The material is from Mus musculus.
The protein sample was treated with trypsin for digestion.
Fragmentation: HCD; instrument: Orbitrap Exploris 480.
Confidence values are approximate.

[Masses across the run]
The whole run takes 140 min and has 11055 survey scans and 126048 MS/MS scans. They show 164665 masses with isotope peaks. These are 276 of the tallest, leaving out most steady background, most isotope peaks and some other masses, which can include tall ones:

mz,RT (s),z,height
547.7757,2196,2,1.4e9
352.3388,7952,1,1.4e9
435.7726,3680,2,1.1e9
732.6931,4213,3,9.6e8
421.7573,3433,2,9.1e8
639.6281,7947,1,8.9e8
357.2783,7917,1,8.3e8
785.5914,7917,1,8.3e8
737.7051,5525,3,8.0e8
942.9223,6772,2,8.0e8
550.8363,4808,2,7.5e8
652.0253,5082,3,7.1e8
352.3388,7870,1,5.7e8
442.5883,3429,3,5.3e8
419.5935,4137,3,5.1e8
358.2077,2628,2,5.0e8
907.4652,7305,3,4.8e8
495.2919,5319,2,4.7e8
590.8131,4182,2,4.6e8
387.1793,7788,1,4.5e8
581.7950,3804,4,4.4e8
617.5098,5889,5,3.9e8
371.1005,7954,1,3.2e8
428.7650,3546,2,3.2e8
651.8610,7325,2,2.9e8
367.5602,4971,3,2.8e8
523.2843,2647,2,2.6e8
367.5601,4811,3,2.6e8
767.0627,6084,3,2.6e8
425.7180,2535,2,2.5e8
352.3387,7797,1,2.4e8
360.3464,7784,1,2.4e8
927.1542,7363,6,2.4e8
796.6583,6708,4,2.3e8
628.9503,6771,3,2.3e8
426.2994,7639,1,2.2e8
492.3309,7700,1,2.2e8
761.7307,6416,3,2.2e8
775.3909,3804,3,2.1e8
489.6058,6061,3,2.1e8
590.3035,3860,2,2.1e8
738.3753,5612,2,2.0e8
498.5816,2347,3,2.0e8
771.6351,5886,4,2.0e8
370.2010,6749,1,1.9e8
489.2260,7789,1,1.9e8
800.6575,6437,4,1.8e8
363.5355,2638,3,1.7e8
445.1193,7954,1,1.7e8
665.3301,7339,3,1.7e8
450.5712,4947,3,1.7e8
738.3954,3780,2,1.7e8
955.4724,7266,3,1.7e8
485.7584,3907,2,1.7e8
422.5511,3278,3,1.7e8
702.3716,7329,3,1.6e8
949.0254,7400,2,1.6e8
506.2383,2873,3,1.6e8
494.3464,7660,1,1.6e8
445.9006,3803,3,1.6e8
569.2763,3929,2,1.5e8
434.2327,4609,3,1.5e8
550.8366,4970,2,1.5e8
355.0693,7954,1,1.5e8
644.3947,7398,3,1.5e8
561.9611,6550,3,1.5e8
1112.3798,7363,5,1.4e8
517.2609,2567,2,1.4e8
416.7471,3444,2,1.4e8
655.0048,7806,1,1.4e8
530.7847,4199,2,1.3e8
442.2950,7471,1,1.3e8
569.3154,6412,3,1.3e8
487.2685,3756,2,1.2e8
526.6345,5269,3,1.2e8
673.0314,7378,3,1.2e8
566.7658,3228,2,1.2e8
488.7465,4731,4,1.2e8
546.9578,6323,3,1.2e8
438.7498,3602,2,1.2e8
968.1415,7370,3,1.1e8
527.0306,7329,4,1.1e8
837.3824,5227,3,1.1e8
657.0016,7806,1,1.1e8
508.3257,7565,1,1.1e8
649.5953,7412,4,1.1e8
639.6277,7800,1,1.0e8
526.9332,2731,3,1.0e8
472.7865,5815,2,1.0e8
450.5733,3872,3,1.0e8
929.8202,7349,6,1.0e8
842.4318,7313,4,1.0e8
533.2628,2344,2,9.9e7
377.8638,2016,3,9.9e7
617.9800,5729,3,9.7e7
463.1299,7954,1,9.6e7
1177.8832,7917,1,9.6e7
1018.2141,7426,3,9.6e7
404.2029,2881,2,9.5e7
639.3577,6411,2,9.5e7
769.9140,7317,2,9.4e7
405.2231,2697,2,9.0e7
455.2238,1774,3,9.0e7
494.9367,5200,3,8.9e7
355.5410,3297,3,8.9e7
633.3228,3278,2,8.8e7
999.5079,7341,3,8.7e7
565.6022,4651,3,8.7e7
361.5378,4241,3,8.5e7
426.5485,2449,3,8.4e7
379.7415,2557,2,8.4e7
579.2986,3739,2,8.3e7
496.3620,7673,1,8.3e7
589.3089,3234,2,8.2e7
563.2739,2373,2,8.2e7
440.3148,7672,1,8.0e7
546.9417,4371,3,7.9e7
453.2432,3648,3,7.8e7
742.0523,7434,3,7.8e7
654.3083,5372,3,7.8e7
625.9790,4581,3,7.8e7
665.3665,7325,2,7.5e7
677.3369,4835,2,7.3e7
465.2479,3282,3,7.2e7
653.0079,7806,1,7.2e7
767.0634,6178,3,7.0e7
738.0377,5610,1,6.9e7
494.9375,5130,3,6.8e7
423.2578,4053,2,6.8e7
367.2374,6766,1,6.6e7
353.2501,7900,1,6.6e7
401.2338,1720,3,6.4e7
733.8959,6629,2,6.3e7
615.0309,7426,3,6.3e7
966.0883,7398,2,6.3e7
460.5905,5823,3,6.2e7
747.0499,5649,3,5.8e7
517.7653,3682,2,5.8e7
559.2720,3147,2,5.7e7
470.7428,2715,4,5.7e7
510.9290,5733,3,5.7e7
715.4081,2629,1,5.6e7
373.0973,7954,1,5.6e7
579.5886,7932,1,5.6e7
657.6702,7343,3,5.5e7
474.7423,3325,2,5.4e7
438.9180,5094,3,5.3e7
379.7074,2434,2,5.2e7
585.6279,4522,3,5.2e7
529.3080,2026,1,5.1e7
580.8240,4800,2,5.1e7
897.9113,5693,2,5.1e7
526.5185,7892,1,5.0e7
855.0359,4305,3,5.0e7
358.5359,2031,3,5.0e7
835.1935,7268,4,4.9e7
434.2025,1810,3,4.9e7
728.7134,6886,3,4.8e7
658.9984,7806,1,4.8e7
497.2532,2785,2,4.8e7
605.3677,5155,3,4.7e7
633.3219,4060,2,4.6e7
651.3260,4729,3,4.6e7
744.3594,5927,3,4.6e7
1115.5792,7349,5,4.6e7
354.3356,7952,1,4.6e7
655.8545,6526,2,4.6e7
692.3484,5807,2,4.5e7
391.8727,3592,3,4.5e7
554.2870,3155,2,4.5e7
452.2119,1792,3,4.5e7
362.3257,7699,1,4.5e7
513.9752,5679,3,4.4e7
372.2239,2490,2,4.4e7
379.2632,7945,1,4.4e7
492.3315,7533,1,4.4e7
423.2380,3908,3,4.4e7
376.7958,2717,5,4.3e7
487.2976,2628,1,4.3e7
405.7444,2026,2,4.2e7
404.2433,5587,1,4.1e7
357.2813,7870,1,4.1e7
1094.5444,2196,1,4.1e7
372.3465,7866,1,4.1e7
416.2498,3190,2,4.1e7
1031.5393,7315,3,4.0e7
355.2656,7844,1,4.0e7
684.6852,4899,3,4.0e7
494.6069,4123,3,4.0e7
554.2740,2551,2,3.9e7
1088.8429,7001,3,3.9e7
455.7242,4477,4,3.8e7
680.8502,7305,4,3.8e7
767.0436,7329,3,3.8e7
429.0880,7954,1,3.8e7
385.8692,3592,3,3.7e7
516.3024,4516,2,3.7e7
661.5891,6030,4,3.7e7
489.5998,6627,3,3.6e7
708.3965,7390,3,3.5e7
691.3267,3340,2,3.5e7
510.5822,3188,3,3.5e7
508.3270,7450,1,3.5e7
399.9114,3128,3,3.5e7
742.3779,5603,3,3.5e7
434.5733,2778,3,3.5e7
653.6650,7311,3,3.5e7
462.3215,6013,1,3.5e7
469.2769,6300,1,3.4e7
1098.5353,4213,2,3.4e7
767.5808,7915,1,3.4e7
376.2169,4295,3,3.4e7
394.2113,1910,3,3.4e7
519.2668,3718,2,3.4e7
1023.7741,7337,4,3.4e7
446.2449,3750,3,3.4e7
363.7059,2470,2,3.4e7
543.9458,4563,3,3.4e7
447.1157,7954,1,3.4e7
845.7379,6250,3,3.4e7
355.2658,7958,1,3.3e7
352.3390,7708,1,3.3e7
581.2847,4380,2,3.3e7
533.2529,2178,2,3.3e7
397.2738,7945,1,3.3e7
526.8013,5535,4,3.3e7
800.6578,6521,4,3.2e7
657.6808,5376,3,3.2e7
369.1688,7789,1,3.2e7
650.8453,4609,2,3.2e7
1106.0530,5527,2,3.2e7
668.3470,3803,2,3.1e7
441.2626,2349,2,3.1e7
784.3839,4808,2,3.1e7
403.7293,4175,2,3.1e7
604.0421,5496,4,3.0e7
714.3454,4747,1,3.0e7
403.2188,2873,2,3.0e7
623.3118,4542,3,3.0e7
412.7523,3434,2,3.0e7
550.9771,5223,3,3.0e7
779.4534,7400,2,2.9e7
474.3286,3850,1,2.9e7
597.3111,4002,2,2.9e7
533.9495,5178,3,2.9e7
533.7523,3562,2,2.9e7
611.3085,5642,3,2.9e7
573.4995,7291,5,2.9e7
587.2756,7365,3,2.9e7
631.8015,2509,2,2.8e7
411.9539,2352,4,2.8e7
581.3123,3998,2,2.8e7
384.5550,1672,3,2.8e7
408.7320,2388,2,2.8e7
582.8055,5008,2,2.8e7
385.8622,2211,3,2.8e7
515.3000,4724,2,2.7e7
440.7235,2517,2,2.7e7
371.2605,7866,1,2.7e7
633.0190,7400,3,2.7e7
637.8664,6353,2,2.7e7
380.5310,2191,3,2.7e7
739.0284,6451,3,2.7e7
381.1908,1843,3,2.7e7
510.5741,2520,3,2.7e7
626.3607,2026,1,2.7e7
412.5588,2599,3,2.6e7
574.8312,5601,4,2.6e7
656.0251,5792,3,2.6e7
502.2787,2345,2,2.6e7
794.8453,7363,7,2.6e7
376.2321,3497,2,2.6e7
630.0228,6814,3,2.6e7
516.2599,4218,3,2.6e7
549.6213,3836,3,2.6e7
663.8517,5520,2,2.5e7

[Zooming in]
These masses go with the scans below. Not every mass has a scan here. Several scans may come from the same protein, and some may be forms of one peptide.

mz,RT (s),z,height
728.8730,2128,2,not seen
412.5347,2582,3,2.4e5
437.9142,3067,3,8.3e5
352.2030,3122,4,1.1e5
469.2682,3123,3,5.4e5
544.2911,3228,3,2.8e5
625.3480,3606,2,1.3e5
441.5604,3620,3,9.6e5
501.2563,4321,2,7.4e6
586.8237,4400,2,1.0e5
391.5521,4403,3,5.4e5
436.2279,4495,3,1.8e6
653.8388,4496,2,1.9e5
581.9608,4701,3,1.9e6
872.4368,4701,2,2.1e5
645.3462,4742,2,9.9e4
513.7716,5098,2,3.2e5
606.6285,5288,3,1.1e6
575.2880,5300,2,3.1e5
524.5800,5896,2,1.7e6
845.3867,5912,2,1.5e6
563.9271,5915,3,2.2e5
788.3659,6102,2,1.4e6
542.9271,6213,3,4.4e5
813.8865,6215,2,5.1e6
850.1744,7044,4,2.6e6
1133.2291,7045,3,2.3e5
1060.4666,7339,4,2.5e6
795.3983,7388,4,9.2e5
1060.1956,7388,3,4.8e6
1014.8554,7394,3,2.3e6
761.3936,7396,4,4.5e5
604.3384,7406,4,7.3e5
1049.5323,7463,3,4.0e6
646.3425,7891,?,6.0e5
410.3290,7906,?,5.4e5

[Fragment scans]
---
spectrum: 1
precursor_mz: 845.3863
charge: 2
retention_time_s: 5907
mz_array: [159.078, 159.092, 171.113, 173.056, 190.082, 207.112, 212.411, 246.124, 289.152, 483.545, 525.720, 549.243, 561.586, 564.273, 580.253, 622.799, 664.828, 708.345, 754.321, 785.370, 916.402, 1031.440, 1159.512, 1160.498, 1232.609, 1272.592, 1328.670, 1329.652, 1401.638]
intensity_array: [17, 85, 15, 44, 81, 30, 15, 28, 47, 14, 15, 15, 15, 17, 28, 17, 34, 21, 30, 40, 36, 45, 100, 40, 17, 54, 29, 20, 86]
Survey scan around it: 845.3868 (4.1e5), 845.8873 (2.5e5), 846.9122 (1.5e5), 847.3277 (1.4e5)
Match: AYWQVHMDQLEVGN
Confidence: 99%
Annotation: [(159.09, "imm W"), (173.06, "y2-NH3"), (190.08, "y2"), (207.11, "a2"), (289.15, "y3"), (549.24, "b4"), (580.25, "b9^2"), (785.37, "b6"), (916.40, "b7"), (1031.44, "b8"), (1159.51, "b9"), (1272.59, "b10"), (1401.64, "b11")]

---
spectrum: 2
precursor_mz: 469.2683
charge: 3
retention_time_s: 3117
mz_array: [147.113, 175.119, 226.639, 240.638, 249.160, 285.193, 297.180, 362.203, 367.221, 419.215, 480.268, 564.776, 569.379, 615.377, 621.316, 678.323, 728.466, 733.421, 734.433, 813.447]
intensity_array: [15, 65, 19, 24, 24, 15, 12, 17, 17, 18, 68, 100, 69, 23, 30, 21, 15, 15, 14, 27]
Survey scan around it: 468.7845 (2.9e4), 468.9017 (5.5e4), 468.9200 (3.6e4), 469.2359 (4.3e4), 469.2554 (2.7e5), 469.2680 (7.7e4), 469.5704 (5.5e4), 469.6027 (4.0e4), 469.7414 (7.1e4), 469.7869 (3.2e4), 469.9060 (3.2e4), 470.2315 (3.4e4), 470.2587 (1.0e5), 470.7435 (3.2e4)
Match: RVSHIEDPALIR
Confidence: 90%
Annotation: [(175.12, "y1"), (240.64, "b4^2"), (285.19, "y5^2"), (297.18, "b5^2"), (419.22, "b7^2"), (480.27, "b4"), (569.38, "y5"), (813.45, "y7")]

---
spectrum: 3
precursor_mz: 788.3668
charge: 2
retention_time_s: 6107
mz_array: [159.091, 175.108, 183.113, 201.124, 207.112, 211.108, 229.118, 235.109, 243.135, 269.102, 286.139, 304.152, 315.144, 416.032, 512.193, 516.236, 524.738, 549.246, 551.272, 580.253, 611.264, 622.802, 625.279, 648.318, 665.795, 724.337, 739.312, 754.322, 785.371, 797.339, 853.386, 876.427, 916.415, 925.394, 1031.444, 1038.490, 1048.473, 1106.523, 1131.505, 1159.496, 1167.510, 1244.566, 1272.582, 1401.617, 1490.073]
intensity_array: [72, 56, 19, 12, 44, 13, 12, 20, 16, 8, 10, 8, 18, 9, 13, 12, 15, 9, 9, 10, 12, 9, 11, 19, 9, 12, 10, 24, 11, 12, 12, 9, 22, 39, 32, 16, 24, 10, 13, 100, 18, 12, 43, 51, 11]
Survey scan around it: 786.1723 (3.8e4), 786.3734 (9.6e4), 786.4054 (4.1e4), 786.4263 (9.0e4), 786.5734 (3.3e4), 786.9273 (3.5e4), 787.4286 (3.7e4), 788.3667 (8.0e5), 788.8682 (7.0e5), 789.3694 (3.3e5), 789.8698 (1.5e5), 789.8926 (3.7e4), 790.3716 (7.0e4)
Compared with scan 1, this peptide measures about 114.04 Da lighter. The peaks in common include scan 1's b4, b6, b7, b8, b9, b9^2, b10 and b11. Moved by the same mass: scan 1's y3 to 175.11 (y2 here).
Match: AYWQVHMDQLEVG
Confidence: 99%
Annotation: [(159.09, "imm W"), (175.11, "y2"), (201.12, "int EV-CO"), (207.11, "a2"), (211.11, "int EV-H2O"), (229.12, "int EV"), (235.11, "b2"), (243.14, "int LE"), (286.14, "y3-H2O"), (304.15, "y3"), (315.14, "int WQ"), (512.19, "int HMDQ"), (549.25, "b4"), (551.27, "int WQVH"), (580.25, "b9^2"), (648.32, "b5"), (785.37, "b6"), (916.42, "b7"), (1031.44, "b8"), (1131.51, "a9"), (1159.50, "b9"), (1272.58, "b10"), (1401.62, "b11")]

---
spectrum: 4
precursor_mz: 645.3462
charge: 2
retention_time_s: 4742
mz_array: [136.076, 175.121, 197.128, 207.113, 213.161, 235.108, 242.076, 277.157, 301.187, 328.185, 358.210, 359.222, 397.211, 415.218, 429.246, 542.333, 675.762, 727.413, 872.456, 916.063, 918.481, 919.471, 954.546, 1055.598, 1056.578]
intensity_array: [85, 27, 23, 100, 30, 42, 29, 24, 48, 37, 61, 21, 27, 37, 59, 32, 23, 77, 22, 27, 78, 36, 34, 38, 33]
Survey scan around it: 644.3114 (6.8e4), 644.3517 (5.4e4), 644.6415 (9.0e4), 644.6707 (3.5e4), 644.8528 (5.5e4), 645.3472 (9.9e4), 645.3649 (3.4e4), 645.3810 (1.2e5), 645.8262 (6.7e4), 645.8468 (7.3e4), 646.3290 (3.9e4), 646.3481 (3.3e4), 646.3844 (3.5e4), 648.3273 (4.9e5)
Match: SFTGGLGQLAGPGK
Confidence: 99%
Annotation: [(207.11, "a2"), (235.11, "b2"), (301.19, "y3"), (358.21, "y4"), (429.25, "y5"), (542.33, "y6"), (727.41, "y8"), (954.55, "y11"), (1055.60, "y12")]

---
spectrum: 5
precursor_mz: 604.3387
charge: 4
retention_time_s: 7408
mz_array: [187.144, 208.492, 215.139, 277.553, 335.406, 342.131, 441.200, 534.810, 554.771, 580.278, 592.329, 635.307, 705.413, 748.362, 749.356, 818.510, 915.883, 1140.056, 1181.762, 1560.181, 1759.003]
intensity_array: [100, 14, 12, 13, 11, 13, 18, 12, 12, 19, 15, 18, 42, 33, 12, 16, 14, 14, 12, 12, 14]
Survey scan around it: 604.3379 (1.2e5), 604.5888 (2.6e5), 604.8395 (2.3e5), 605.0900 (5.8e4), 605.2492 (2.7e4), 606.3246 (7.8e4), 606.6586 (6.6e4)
Match: TLPDEVLTKEVEELILTESKK
Confidence: 60%
Annotation: [(187.14, "a2"), (215.14, "b2"), (342.13, "int PDE"), (441.20, "int PDEV"), (592.33, "y5"), (705.41, "y6"), (818.51, "y7")]

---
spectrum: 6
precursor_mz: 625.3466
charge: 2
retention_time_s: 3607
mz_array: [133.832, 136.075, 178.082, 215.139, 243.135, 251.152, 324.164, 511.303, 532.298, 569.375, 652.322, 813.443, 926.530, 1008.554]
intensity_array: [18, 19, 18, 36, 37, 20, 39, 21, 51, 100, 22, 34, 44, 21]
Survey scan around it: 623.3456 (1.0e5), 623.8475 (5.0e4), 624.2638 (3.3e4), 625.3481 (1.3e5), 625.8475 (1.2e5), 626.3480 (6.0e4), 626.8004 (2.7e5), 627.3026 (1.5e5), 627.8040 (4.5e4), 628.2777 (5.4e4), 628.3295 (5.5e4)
Compared with scan 2, this peptide measures about 156.10 Da lighter. Shared peaks include that scan's y5 and y7. Shifted by that mass: scan 2's b4 to 324.16 (b3 here).
Match: VSHIEDPALIR
Confidence: 90%
Annotation: [(215.14, "int IE-CO"), (243.14, "int IE"), (251.15, "int HI"), (324.16, "b3"), (532.30, "y9^2"), (569.38, "y5"), (813.44, "y7"), (926.53, "y8")]

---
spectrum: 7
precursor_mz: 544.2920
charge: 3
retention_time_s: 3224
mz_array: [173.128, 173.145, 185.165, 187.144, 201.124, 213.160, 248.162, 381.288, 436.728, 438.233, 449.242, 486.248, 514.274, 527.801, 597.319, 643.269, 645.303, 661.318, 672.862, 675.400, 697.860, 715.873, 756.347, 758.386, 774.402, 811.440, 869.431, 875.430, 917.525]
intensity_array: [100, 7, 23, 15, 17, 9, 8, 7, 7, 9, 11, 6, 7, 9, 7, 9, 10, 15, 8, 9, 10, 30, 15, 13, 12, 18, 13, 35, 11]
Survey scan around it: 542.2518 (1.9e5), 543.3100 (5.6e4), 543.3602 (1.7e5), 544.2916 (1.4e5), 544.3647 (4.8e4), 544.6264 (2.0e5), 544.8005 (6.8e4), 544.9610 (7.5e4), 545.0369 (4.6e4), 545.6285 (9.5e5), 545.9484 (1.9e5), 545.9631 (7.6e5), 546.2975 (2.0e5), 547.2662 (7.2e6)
Match: TVSTTSHEIILSNTK
Confidence: 90%
Annotation: [(173.13, "a2"), (201.12, "b2"), (248.16, "y2"), (449.24, "y4"), (527.80, "y9^2"), (675.40, "y6"), (715.87, "y13^2"), (917.53, "y8")]

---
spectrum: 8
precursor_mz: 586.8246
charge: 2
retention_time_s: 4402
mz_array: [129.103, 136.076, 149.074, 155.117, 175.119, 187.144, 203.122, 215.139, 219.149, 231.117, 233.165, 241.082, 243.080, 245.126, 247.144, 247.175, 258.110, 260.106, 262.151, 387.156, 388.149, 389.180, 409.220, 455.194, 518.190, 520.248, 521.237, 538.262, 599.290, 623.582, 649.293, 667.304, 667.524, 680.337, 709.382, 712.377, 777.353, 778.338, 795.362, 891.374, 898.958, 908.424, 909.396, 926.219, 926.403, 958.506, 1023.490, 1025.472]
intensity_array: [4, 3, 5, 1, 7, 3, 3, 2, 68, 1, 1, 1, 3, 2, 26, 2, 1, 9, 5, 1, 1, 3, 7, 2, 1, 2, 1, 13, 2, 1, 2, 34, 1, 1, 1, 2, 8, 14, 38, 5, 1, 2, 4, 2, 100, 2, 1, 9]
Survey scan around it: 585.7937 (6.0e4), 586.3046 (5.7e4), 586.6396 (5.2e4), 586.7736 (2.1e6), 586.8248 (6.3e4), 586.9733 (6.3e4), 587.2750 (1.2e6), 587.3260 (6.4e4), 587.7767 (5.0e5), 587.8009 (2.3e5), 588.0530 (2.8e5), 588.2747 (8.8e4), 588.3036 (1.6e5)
Match: TLFVLAHTDR
Confidence: 90%
Annotation: [(175.12, "y1"), (187.14, "a2"), (215.14, "b2"), (599.29, "y5"), (712.38, "y6"), (958.51, "y8")]
Likely also present: FVMQEEFSR, charge 2, m/z 586.77; its peaks: b2 247.14, y2 262.15, y3 409.22, y4 538.26, y5 667.30, y6 795.36, y7 926.40, y8 1025.47

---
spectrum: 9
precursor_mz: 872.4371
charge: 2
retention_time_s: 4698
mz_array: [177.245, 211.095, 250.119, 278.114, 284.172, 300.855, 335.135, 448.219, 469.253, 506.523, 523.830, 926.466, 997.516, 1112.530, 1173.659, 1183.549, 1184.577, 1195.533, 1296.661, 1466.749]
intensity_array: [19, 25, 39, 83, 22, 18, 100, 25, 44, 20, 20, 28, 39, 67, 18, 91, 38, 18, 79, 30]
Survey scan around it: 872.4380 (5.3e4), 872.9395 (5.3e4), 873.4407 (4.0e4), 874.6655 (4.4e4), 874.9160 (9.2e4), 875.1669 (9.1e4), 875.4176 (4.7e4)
Match: NYGILADATEQVGQHK
Confidence: 99%
Annotation: [(250.12, "a2"), (278.11, "b2"), (284.17, "y2"), (335.14, "b3"), (448.22, "b4"), (469.25, "y4"), (926.47, "y8"), (997.52, "y9"), (1112.53, "y10"), (1183.55, "y11"), (1296.66, "y12"), (1466.75, "y14")]

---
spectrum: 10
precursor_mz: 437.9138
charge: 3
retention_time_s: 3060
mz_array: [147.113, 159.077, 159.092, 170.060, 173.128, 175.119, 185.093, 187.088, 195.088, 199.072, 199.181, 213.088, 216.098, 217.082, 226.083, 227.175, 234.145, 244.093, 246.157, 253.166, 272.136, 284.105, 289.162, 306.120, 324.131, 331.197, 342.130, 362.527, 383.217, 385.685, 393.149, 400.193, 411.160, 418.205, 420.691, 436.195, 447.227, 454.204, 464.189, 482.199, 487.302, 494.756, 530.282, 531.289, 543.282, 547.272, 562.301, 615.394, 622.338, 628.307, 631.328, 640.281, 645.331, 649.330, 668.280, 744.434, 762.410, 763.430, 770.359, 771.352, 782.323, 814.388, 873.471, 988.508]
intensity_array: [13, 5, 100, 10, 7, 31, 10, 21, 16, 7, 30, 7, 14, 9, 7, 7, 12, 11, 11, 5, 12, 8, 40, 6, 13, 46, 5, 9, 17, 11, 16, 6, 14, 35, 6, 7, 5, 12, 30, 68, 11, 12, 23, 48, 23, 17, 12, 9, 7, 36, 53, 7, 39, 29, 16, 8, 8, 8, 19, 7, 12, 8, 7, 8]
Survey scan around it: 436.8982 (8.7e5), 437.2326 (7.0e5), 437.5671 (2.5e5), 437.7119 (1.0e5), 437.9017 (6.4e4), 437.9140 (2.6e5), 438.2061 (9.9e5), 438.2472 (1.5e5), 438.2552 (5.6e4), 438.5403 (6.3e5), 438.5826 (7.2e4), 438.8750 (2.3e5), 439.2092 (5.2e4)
Match: LIPDEEKAQLR
Confidence: 90%
Annotation: [(175.12, "y1"), (199.18, "a2"), (227.18, "b2"), (362.53, "y9^3"), (487.30, "y4"), (494.76, "y8^2"), (543.28, "y9^2"), (615.39, "y5"), (744.43, "y6"), (873.47, "y7"), (988.51, "y8")]
Likely also present: HGESAWNLENR, charge 3, m/z 438.21; its peaks: b2 195.09, y2 289.16, b3 324.13, b4 411.16, y3 418.21, b5 482.20, y4 531.29, y5 645.33, b6 668.28, b7 782.32

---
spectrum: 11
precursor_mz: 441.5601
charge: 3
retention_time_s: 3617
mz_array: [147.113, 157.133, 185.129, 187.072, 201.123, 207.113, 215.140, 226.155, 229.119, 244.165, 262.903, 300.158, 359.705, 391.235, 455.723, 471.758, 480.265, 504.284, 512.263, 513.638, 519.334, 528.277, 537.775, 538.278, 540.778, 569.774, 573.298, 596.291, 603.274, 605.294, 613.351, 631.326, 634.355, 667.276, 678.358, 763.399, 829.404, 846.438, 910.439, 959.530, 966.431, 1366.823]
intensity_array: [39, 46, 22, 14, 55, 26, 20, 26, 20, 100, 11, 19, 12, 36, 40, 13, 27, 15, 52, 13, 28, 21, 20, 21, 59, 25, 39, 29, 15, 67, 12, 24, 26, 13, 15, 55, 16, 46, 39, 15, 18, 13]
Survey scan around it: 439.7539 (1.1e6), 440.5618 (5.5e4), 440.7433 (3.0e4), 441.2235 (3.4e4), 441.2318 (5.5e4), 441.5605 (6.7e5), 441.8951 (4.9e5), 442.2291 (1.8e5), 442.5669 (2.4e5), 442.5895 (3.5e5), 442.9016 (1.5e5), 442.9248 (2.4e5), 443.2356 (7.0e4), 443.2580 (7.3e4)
Match: IADLM(ox)EDKFPK
Confidence: 99%
Annotation: [(147.11, "y1"), (157.13, "a2"), (185.13, "b2"), (187.07, "int AD"), (201.12, "int DL-CO"), (226.16, "y2-H2O"), (229.12, "int DL"), (244.17, "y2"), (300.16, "b3"), (391.24, "y3"), (455.72, "y7^2"), (480.27, "y8-CH4SO^2"), (512.26, "y8^2"), (519.33, "y4"), (537.78, "y9-CH4SO^2"), (538.28, "y9-CH4SO^2 M+1"), (569.77, "y9^2"), (573.30, "y10-CH4SO^2"), (596.29, "y10-H2O^2"), (605.29, "y10^2"), (634.36, "y5"), (763.40, "y6"), (846.44, "y7-CH4SO"), (910.44, "y7")]

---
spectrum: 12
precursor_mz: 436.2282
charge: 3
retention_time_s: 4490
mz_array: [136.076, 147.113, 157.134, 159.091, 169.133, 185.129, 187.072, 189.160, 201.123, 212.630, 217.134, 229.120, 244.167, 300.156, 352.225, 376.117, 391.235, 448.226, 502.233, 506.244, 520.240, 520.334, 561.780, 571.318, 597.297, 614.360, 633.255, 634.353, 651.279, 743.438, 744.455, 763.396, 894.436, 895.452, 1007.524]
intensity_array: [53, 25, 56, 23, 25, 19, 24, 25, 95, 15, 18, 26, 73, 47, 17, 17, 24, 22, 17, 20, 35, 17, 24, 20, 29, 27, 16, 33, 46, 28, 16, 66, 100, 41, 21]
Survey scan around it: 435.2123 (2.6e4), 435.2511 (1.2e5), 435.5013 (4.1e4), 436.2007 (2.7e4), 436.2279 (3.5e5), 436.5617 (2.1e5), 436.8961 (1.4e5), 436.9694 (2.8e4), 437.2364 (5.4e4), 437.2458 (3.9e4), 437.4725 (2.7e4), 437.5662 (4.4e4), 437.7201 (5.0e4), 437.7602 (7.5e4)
Compared with scan 11, the neutral mass is about 16.00 Da lighter. Shared peaks include that scan's b2, b3, y1, y2, y3, y5 and y6. Moved by the same mass, divided by the ion's charge: scan 11's y7 to 894.44, y9^2 to 561.78, y10^2 to 597.30.
Match: IADLMEDKFPK
Confidence: 99%
Annotation: [(147.11, "y1"), (157.13, "a2"), (185.13, "b2"), (187.07, "int AD"), (201.12, "int DL-CO"), (229.12, "int DL"), (244.17, "y2"), (300.16, "b3"), (376.12, "int MED"), (391.24, "y3"), (520.24, "int EDKF"), (561.78, "y9^2"), (597.30, "y10^2"), (634.35, "y5"), (763.40, "y6"), (894.44, "y7"), (1007.52, "y8")]

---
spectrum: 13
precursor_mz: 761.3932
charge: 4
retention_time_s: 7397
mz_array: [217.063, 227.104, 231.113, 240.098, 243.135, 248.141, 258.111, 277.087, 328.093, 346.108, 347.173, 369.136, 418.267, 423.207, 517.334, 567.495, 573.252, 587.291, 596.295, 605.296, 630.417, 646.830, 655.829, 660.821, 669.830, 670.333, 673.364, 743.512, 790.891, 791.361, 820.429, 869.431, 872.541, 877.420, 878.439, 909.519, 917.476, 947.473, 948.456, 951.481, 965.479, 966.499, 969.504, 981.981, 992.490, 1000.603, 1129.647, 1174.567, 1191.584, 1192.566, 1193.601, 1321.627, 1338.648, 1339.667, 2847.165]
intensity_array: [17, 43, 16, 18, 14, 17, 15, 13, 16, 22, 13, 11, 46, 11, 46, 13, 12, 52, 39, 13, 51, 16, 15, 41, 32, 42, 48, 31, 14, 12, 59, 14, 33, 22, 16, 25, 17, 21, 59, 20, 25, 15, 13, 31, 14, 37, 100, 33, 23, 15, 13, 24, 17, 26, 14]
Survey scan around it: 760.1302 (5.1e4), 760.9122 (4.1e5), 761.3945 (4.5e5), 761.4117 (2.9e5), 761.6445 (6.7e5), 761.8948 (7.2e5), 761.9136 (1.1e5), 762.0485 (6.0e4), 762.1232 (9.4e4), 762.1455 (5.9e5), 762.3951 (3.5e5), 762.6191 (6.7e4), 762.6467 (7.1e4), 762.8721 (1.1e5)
Match: QFAPIHAEAPEFIEM(ox)SVEQEILVTGIK
Confidence: 90%
Annotation: [(227.10, "int PE"), (243.14, "int IE"), (248.14, "a2"), (277.09, "int EM(ox)"), (347.17, "b3"), (418.27, "y4"), (517.33, "y5"), (587.29, "b11-H2O^2"), (596.30, "b11^2"), (630.42, "y6"), (660.82, "b12-H2O^2"), (669.83, "b12^2"), (670.33, "b12^2 M+1"), (743.51, "y7"), (790.89, "b14^2"), (872.54, "y8"), (877.42, "b8-NH3"), (917.48, "y16-H2O^2"), (947.47, "b9-H2O"), (948.46, "b9-NH3"), (965.48, "b9"), (1000.60, "y9"), (1129.65, "y10"), (1174.57, "b11-NH3"), (1191.58, "b11"), (1321.63, "b12-NH3"), (1338.65, "b12")]

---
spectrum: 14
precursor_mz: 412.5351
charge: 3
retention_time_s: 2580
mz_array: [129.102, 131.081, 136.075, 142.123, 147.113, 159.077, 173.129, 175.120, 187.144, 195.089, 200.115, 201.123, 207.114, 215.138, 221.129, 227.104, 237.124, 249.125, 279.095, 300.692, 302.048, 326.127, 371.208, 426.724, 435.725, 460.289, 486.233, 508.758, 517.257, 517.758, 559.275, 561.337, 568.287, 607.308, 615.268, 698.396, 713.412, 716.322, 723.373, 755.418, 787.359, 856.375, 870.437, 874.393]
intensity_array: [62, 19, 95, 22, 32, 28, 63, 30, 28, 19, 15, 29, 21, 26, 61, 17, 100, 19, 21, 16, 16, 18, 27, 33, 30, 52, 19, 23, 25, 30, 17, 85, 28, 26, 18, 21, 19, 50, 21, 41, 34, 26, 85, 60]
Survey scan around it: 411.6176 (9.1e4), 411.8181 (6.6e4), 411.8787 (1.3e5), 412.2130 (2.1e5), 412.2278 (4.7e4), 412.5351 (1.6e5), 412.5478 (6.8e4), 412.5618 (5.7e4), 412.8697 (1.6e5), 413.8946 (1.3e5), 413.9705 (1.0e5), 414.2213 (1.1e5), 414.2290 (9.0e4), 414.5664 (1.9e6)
Match: LTFSATEDHSK
Confidence: 99%
Annotation: [(129.10, "y1-H2O"), (147.11, "y1"), (187.14, "a2"), (215.14, "b2"), (371.21, "y3"), (486.23, "y4"), (615.27, "y5"), (716.32, "y6"), (787.36, "y7"), (856.38, "y8-H2O"), (874.39, "y8")]

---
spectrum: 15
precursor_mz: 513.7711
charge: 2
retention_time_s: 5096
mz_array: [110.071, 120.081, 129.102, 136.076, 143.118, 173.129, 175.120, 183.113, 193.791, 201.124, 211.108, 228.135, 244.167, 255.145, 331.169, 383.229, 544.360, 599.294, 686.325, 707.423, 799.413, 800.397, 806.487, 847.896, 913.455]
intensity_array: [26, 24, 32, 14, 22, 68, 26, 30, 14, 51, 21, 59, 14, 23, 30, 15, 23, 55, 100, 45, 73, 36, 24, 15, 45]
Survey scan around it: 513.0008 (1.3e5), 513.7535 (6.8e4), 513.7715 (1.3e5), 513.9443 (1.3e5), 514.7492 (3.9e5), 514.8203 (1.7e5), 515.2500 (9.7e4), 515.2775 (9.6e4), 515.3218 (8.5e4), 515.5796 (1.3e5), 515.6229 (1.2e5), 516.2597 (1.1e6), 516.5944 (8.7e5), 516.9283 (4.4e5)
Match: LNLSFNYR
Confidence: 99%
Annotation: [(120.08, "imm F"), (136.08, "imm Y"), (173.13, "int LS-CO"), (175.12, "y1"), (183.11, "int LS-H2O"), (201.12, "int LS"), (211.11, "b2-NH3"), (228.14, "b2"), (599.29, "y4"), (686.33, "y5"), (799.41, "y6"), (913.46, "y7")]

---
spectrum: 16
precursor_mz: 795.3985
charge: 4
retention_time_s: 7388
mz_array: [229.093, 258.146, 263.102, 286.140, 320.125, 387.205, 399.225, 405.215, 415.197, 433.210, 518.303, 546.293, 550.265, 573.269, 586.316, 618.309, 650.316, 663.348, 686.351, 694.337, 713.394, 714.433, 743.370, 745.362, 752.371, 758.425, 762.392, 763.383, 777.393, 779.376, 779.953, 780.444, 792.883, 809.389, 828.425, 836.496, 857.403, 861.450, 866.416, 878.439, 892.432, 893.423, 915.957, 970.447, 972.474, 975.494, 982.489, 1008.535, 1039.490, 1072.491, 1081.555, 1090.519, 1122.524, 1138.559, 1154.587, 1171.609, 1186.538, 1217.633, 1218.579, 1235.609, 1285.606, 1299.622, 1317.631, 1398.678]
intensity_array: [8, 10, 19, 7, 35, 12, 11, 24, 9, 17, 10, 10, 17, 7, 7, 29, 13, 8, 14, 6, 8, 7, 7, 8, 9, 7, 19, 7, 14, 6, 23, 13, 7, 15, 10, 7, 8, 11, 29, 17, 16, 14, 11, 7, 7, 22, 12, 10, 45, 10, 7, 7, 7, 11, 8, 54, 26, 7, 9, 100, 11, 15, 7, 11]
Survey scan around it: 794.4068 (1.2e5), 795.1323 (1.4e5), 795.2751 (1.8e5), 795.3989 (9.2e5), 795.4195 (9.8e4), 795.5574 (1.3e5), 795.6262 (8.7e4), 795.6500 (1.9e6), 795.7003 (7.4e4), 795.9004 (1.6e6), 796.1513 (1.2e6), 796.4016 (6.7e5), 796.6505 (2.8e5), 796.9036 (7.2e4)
Match: FDGILGM(ox)GYPHISVNNVLPVFDNLM(ox)QQK
Confidence: 99%
Annotation: [(229.09, "int NN"), (258.15, "y2-NH3"), (263.10, "b2"), (286.14, "int DGI"), (320.13, "b3"), (399.23, "int DGIL"), (405.22, "a4"), (415.20, "b4-H2O"), (433.21, "b4"), (546.29, "b5"), (550.27, "y4"), (573.27, "int PVFDN"), (618.31, "y10^2"), (650.32, "b12-H2O^2"), (663.35, "y5"), (686.35, "b7-CH4SO"), (713.39, "y6-CH4SO"), (743.37, "b14-H2O^2"), (752.37, "b14^2"), (777.39, "y6"), (809.39, "b15^2"), (828.43, "y7-CH4SO"), (857.40, "b16-H2O^2"), (866.42, "b16^2"), (878.44, "y23^3"), (892.43, "y7"), (915.96, "b17^2"), (970.45, "b9"), (975.49, "y8-CH4SO"), (1039.49, "y8"), (1138.56, "y9"), (1171.61, "y10-CH4SO"), (1186.54, "b11-H2O"), (1218.58, "y10-NH3"), (1235.61, "y10"), (1299.62, "b12-H2O"), (1317.63, "b12")]

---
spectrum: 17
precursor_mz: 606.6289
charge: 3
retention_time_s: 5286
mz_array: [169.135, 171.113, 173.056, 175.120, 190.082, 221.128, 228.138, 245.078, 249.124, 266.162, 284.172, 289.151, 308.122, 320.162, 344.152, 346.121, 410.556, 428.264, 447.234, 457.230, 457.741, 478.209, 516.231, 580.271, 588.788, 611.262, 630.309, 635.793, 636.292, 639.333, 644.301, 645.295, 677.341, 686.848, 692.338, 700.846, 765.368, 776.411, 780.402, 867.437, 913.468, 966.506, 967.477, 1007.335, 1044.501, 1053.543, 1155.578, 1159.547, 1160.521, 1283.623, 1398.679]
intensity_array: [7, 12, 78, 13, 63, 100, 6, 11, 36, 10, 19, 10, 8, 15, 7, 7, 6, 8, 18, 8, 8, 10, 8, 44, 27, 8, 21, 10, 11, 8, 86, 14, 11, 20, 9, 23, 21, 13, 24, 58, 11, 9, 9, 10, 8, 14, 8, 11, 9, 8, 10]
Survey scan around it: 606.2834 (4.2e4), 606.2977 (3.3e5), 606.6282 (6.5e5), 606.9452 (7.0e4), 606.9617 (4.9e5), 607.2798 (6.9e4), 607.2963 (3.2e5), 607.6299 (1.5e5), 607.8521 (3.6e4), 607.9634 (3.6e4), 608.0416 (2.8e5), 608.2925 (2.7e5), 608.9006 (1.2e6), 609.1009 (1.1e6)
Relative to scan 1, this peptide measures about 128.11 Da heavier. The peaks in common include scan 1's y2 and y3. Shifted by that mass, divided by the ion's charge: scan 1's b4 to 677.34 (b5 here), b6 to 913.47 (b7 here), b7 to 1044.50 (b8 here), b8 to 1159.55 (b9 here), b9^2 to 644.30 (b10^2 here).
Match: KAYWQVHMDQLEVGN
Confidence: 90%
Annotation: [(173.06, "y2-NH3"), (190.08, "y2"), (289.15, "y3"), (457.23, "b7^2"), (478.21, "int YWQ"), (580.27, "b9^2"), (635.79, "b10-NH3^2"), (636.29, "b10-NH3^2 M+1"), (644.30, "b10^2"), (677.34, "b5"), (692.34, "b11-NH3^2"), (700.85, "b11^2"), (765.37, "b12^2"), (776.41, "b6"), (913.47, "b7"), (1044.50, "b8"), (1159.55, "b9")]

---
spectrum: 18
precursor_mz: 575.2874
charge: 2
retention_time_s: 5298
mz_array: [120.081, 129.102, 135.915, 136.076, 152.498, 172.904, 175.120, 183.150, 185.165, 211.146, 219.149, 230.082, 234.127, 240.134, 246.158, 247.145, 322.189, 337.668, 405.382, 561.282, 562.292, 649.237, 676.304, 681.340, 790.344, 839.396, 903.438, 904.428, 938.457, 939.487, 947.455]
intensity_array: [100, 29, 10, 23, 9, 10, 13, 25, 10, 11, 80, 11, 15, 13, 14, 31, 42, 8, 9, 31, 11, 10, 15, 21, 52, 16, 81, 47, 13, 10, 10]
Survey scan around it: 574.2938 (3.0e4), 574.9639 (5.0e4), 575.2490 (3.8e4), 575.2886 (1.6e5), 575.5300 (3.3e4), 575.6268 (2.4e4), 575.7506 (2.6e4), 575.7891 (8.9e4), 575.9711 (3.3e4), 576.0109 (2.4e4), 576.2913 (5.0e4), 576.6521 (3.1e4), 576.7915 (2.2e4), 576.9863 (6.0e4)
Match: FVLNDWEAR
Confidence: 99%
Annotation: [(120.08, "imm F"), (175.12, "y1"), (219.15, "a2"), (246.16, "y2"), (247.15, "b2"), (561.28, "y4"), (676.30, "y5"), (790.34, "y6"), (903.44, "y7"), (904.43, "b7")]

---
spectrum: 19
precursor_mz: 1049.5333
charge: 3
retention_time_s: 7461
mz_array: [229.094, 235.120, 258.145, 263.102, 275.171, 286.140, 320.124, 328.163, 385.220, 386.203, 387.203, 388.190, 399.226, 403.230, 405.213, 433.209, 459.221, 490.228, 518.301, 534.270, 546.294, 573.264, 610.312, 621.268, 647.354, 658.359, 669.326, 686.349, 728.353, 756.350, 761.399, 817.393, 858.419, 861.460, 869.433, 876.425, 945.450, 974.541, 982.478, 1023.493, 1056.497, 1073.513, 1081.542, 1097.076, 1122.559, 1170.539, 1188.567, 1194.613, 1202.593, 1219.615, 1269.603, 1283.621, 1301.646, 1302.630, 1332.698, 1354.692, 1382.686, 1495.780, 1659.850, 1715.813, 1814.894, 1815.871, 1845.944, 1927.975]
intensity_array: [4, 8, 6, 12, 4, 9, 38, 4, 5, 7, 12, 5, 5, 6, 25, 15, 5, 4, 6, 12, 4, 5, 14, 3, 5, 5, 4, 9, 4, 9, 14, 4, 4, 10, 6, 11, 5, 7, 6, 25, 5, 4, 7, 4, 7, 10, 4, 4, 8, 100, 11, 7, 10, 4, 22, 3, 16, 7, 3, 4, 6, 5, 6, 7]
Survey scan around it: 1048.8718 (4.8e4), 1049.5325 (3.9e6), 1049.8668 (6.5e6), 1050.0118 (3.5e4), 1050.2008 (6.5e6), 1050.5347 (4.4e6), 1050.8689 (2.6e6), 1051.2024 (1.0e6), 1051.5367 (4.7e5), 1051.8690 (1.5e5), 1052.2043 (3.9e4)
Against scan 16, the neutral mass is about 31.99 Da lighter. Shared peaks include that scan's b2, b3, b4 and b5.
Match: FDGILGMGYPHISVNNVLPVFDNLMQQK
Confidence: 99%
Annotation: [(229.09, "int NN"), (235.12, "int PH"), (258.15, "y2-NH3"), (263.10, "b2"), (275.17, "y2"), (286.14, "int DGI"), (320.12, "b3"), (328.16, "int VNN"), (385.22, "y3-H2O"), (386.20, "y3-NH3"), (399.23, "int DGIL"), (403.23, "y3"), (405.21, "a4"), (433.21, "b4"), (459.22, "int PVFD"), (490.23, "int FDNL"), (518.30, "a5"), (534.27, "y4"), (546.29, "b5"), (573.26, "int PVFDN"), (610.31, "y10^2"), (647.35, "y5"), (686.35, "int PVFDNL"), (761.40, "y6"), (858.42, "b16^2"), (876.43, "y7"), (1023.49, "y8"), (1097.08, "y19^2"), (1122.56, "y9"), (1170.54, "b11-H2O"), (1202.59, "y10-NH3"), (1219.62, "y10"), (1283.62, "b12-H2O"), (1301.65, "b12"), (1332.70, "y11"), (1659.85, "y14"), (1715.81, "b16"), (1814.89, "b17"), (1845.94, "y16"), (1927.98, "b18")]

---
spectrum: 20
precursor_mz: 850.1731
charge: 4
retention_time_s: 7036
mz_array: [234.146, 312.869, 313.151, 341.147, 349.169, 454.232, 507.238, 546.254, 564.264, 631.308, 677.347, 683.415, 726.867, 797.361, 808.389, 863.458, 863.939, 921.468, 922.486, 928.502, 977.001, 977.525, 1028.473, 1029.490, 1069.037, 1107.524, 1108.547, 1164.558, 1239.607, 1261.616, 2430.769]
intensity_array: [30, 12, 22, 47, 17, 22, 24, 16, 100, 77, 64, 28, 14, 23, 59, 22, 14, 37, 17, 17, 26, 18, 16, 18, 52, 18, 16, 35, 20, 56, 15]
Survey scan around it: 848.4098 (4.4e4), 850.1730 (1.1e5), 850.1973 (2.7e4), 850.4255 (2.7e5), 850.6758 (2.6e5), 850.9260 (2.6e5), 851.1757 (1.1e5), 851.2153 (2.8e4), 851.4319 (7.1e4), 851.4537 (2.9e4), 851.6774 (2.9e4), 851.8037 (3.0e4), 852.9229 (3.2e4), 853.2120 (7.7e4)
Match: LVDKNIFSFYLNRDPEGQPGGELMLGGTDSK
Confidence: 90%
Annotation: [(234.15, "y2"), (341.15, "int PGGE"), (349.17, "y3"), (454.23, "int PGGEL"), (507.24, "y5"), (546.25, "y6-H2O"), (564.26, "y6"), (631.31, "y13^2"), (677.35, "y7"), (683.42, "b6"), (808.39, "y8"), (863.46, "b14^2"), (921.47, "y9"), (1029.49, "y20^2"), (1069.04, "b18^2"), (1107.52, "y11"), (1108.55, "b19-H2O^2"), (1164.56, "y12"), (1261.62, "y13")]

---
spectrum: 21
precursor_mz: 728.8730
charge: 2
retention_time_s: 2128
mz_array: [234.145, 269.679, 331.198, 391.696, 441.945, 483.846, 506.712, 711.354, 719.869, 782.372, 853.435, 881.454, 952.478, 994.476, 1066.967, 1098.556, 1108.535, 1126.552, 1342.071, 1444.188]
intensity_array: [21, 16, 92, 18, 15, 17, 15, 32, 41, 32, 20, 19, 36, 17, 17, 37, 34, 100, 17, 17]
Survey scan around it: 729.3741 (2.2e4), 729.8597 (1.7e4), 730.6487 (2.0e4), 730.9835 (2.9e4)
Match: AERPGEAAVASSPSK
Confidence: 90%
Annotation: [(234.15, "y2"), (331.20, "y3"), (391.70, "b8^2"), (711.35, "b7"), (719.87, "prec-H2O^2"), (782.37, "b8"), (881.45, "b9"), (952.48, "b10"), (1098.56, "a12"), (1108.54, "b12-H2O"), (1126.55, "b12")]

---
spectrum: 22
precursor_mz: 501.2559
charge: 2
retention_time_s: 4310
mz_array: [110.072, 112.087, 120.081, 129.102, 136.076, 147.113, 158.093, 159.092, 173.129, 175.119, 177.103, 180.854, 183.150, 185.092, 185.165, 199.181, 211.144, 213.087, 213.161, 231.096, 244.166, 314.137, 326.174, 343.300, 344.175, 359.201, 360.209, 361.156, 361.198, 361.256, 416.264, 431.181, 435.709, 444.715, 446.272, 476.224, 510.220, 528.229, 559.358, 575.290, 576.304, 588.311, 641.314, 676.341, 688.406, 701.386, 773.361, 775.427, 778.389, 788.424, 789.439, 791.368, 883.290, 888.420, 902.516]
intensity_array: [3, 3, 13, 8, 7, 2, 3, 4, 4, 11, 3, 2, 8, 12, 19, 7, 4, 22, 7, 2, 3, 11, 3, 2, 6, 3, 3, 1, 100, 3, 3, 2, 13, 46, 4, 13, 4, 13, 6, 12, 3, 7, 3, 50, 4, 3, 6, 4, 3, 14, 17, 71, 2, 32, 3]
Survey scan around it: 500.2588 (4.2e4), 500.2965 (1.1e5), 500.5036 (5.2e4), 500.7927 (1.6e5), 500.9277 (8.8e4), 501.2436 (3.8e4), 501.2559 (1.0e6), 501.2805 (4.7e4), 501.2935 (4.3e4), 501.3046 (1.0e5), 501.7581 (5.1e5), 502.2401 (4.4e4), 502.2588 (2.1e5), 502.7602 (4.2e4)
Match: LPDTVDWR
Confidence: 99%
Annotation: [(112.09, "imm R-NH3"), (158.09, "y1-NH3"), (159.09, "imm W"), (175.12, "y1"), (183.15, "a2"), (185.09, "int PD-CO"), (211.14, "b2"), (213.09, "int PD"), (314.14, "int PDT"), (326.17, "b3"), (344.18, "y2-NH3"), (361.20, "y2"), (435.71, "y7-H2O^2"), (444.72, "y7^2"), (476.22, "y3"), (528.23, "int PDTVD"), (575.29, "y4"), (641.31, "b6"), (676.34, "y5"), (773.36, "y6-H2O"), (791.37, "y6"), (888.42, "y7")]

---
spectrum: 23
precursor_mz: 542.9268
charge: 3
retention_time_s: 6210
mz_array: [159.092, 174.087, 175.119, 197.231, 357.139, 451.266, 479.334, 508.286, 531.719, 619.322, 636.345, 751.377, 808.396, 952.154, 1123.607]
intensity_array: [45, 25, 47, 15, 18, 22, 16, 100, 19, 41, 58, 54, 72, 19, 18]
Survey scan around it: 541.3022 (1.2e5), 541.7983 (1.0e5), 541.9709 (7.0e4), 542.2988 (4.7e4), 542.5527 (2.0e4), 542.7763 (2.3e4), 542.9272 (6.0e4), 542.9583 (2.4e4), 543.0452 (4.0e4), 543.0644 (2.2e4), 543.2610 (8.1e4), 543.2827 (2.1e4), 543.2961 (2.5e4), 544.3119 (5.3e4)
Match: NSWGLNFGDQGYIR
Confidence: 90%
Annotation: [(159.09, "imm W"), (174.09, "a2"), (175.12, "y1"), (451.27, "y3"), (508.29, "y4"), (619.32, "y5-NH3"), (636.35, "y5"), (751.38, "y6"), (808.40, "y7")]

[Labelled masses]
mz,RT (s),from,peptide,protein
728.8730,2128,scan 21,AERPGEAAVASSPSK,Marcks
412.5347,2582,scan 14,LTFSATEDHSK,Dnase2
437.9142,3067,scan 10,LIPDEEKAQLR,Pyhin1
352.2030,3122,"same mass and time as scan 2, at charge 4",RVSHIEDPALIR,Ndufb4
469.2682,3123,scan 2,RVSHIEDPALIR,Ndufb4
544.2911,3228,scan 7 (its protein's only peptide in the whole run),TVSTTSHEIILSNTK,Nfatc1 (rests on one peptide)
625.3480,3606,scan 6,VSHIEDPALIR,Ndufb4
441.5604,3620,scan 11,IADLM(ox)EDKFPK,Pyhin1 (or a close relative)
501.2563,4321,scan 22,LPDTVDWR,Ctss
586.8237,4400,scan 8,TLFVLAHTDR,Tlr9
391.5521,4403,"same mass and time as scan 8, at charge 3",TLFVLAHTDR,Tlr9
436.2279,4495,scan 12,IADLMEDKFPK,Pyhin1 (or a close relative)
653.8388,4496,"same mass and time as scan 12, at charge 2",IADLMEDKFPK,Pyhin1 (or a close relative)
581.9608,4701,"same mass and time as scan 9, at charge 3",NYGILADATEQVGQHK,Api5
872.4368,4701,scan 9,NYGILADATEQVGQHK,Api5
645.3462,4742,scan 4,SFTGGLGQLAGPGK,Tsc22d4
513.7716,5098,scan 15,LNLSFNYR,Tlr9
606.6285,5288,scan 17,KAYWQVHMDQLEVGN,Ctsd
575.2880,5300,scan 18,FVLNDWEAR,Rel
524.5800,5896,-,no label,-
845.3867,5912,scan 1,AYWQVHMDQLEVGN,Ctsd
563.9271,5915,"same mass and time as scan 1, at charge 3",AYWQVHMDQLEVGN,Ctsd
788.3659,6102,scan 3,AYWQVHMDQLEVG,Ctsd
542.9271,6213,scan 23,NSWGLNFGDQGYIR,Ctss
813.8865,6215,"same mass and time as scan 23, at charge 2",NSWGLNFGDQGYIR,Ctss
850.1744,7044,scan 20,LVDKNIFSFYLNRDPEGQPGGELMLGGTDSK,Ctsd
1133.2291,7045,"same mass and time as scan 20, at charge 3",LVDKNIFSFYLNRDPEGQPGGELMLGGTDSK,Ctsd
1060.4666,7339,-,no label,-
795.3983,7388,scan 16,FDGILGM(ox)GYPHISVNNVLPVFDNLM(ox)QQK,Ctsd
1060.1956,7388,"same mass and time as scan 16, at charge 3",FDGILGM(ox)GYPHISVNNVLPVFDNLM(ox)QQK,Ctsd
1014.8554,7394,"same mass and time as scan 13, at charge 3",QFAPIHAEAPEFIEM(ox)SVEQEILVTGIK,Atp5f1b
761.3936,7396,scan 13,QFAPIHAEAPEFIEM(ox)SVEQEILVTGIK,Atp5f1b
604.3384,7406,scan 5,TLPDEVLTKEVEELILTESKK (uncertain),"Api5, if the peptide is right"
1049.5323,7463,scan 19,FDGILGMGYPHISVNNVLPVFDNLMQQK,Ctsd
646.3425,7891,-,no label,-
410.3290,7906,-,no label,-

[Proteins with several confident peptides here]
- Scans 1, 3, 16, 17, 19 and 20: 5 peptides of Cathepsin D (Ctsd, P18242). These scans cover residues 193-251 and 265-279 of its 410 residues.
- Scans 2 and 6: 2 peptides of NADH dehydrogenase [ubiquinone] 1 beta subcomplex subunit 4 (Ndufb4, Q9CQC7). These scans cover residues 56-67 of its 129 residues.
- Scans 8 and 15: 2 peptides of Toll-like receptor 9 (Tlr9, Q9EQU3). These scans cover residues 339-346 and 933-942 of its 1032 residues.
- Scans 10, 11 and 12: 2 peptides of Pyrin and HIN domain-containing protein 1 (Pyhin1, Q8BV49). These scans cover residues 47-57 and 396-406 of its 420 residues. 1 of the peptides could also come from a close relative.
- Scans 22 and 23: 2 peptides of Cathepsin S (Ctss, O70370). These scans cover residues 123-130 and 307-320 of its 340 residues.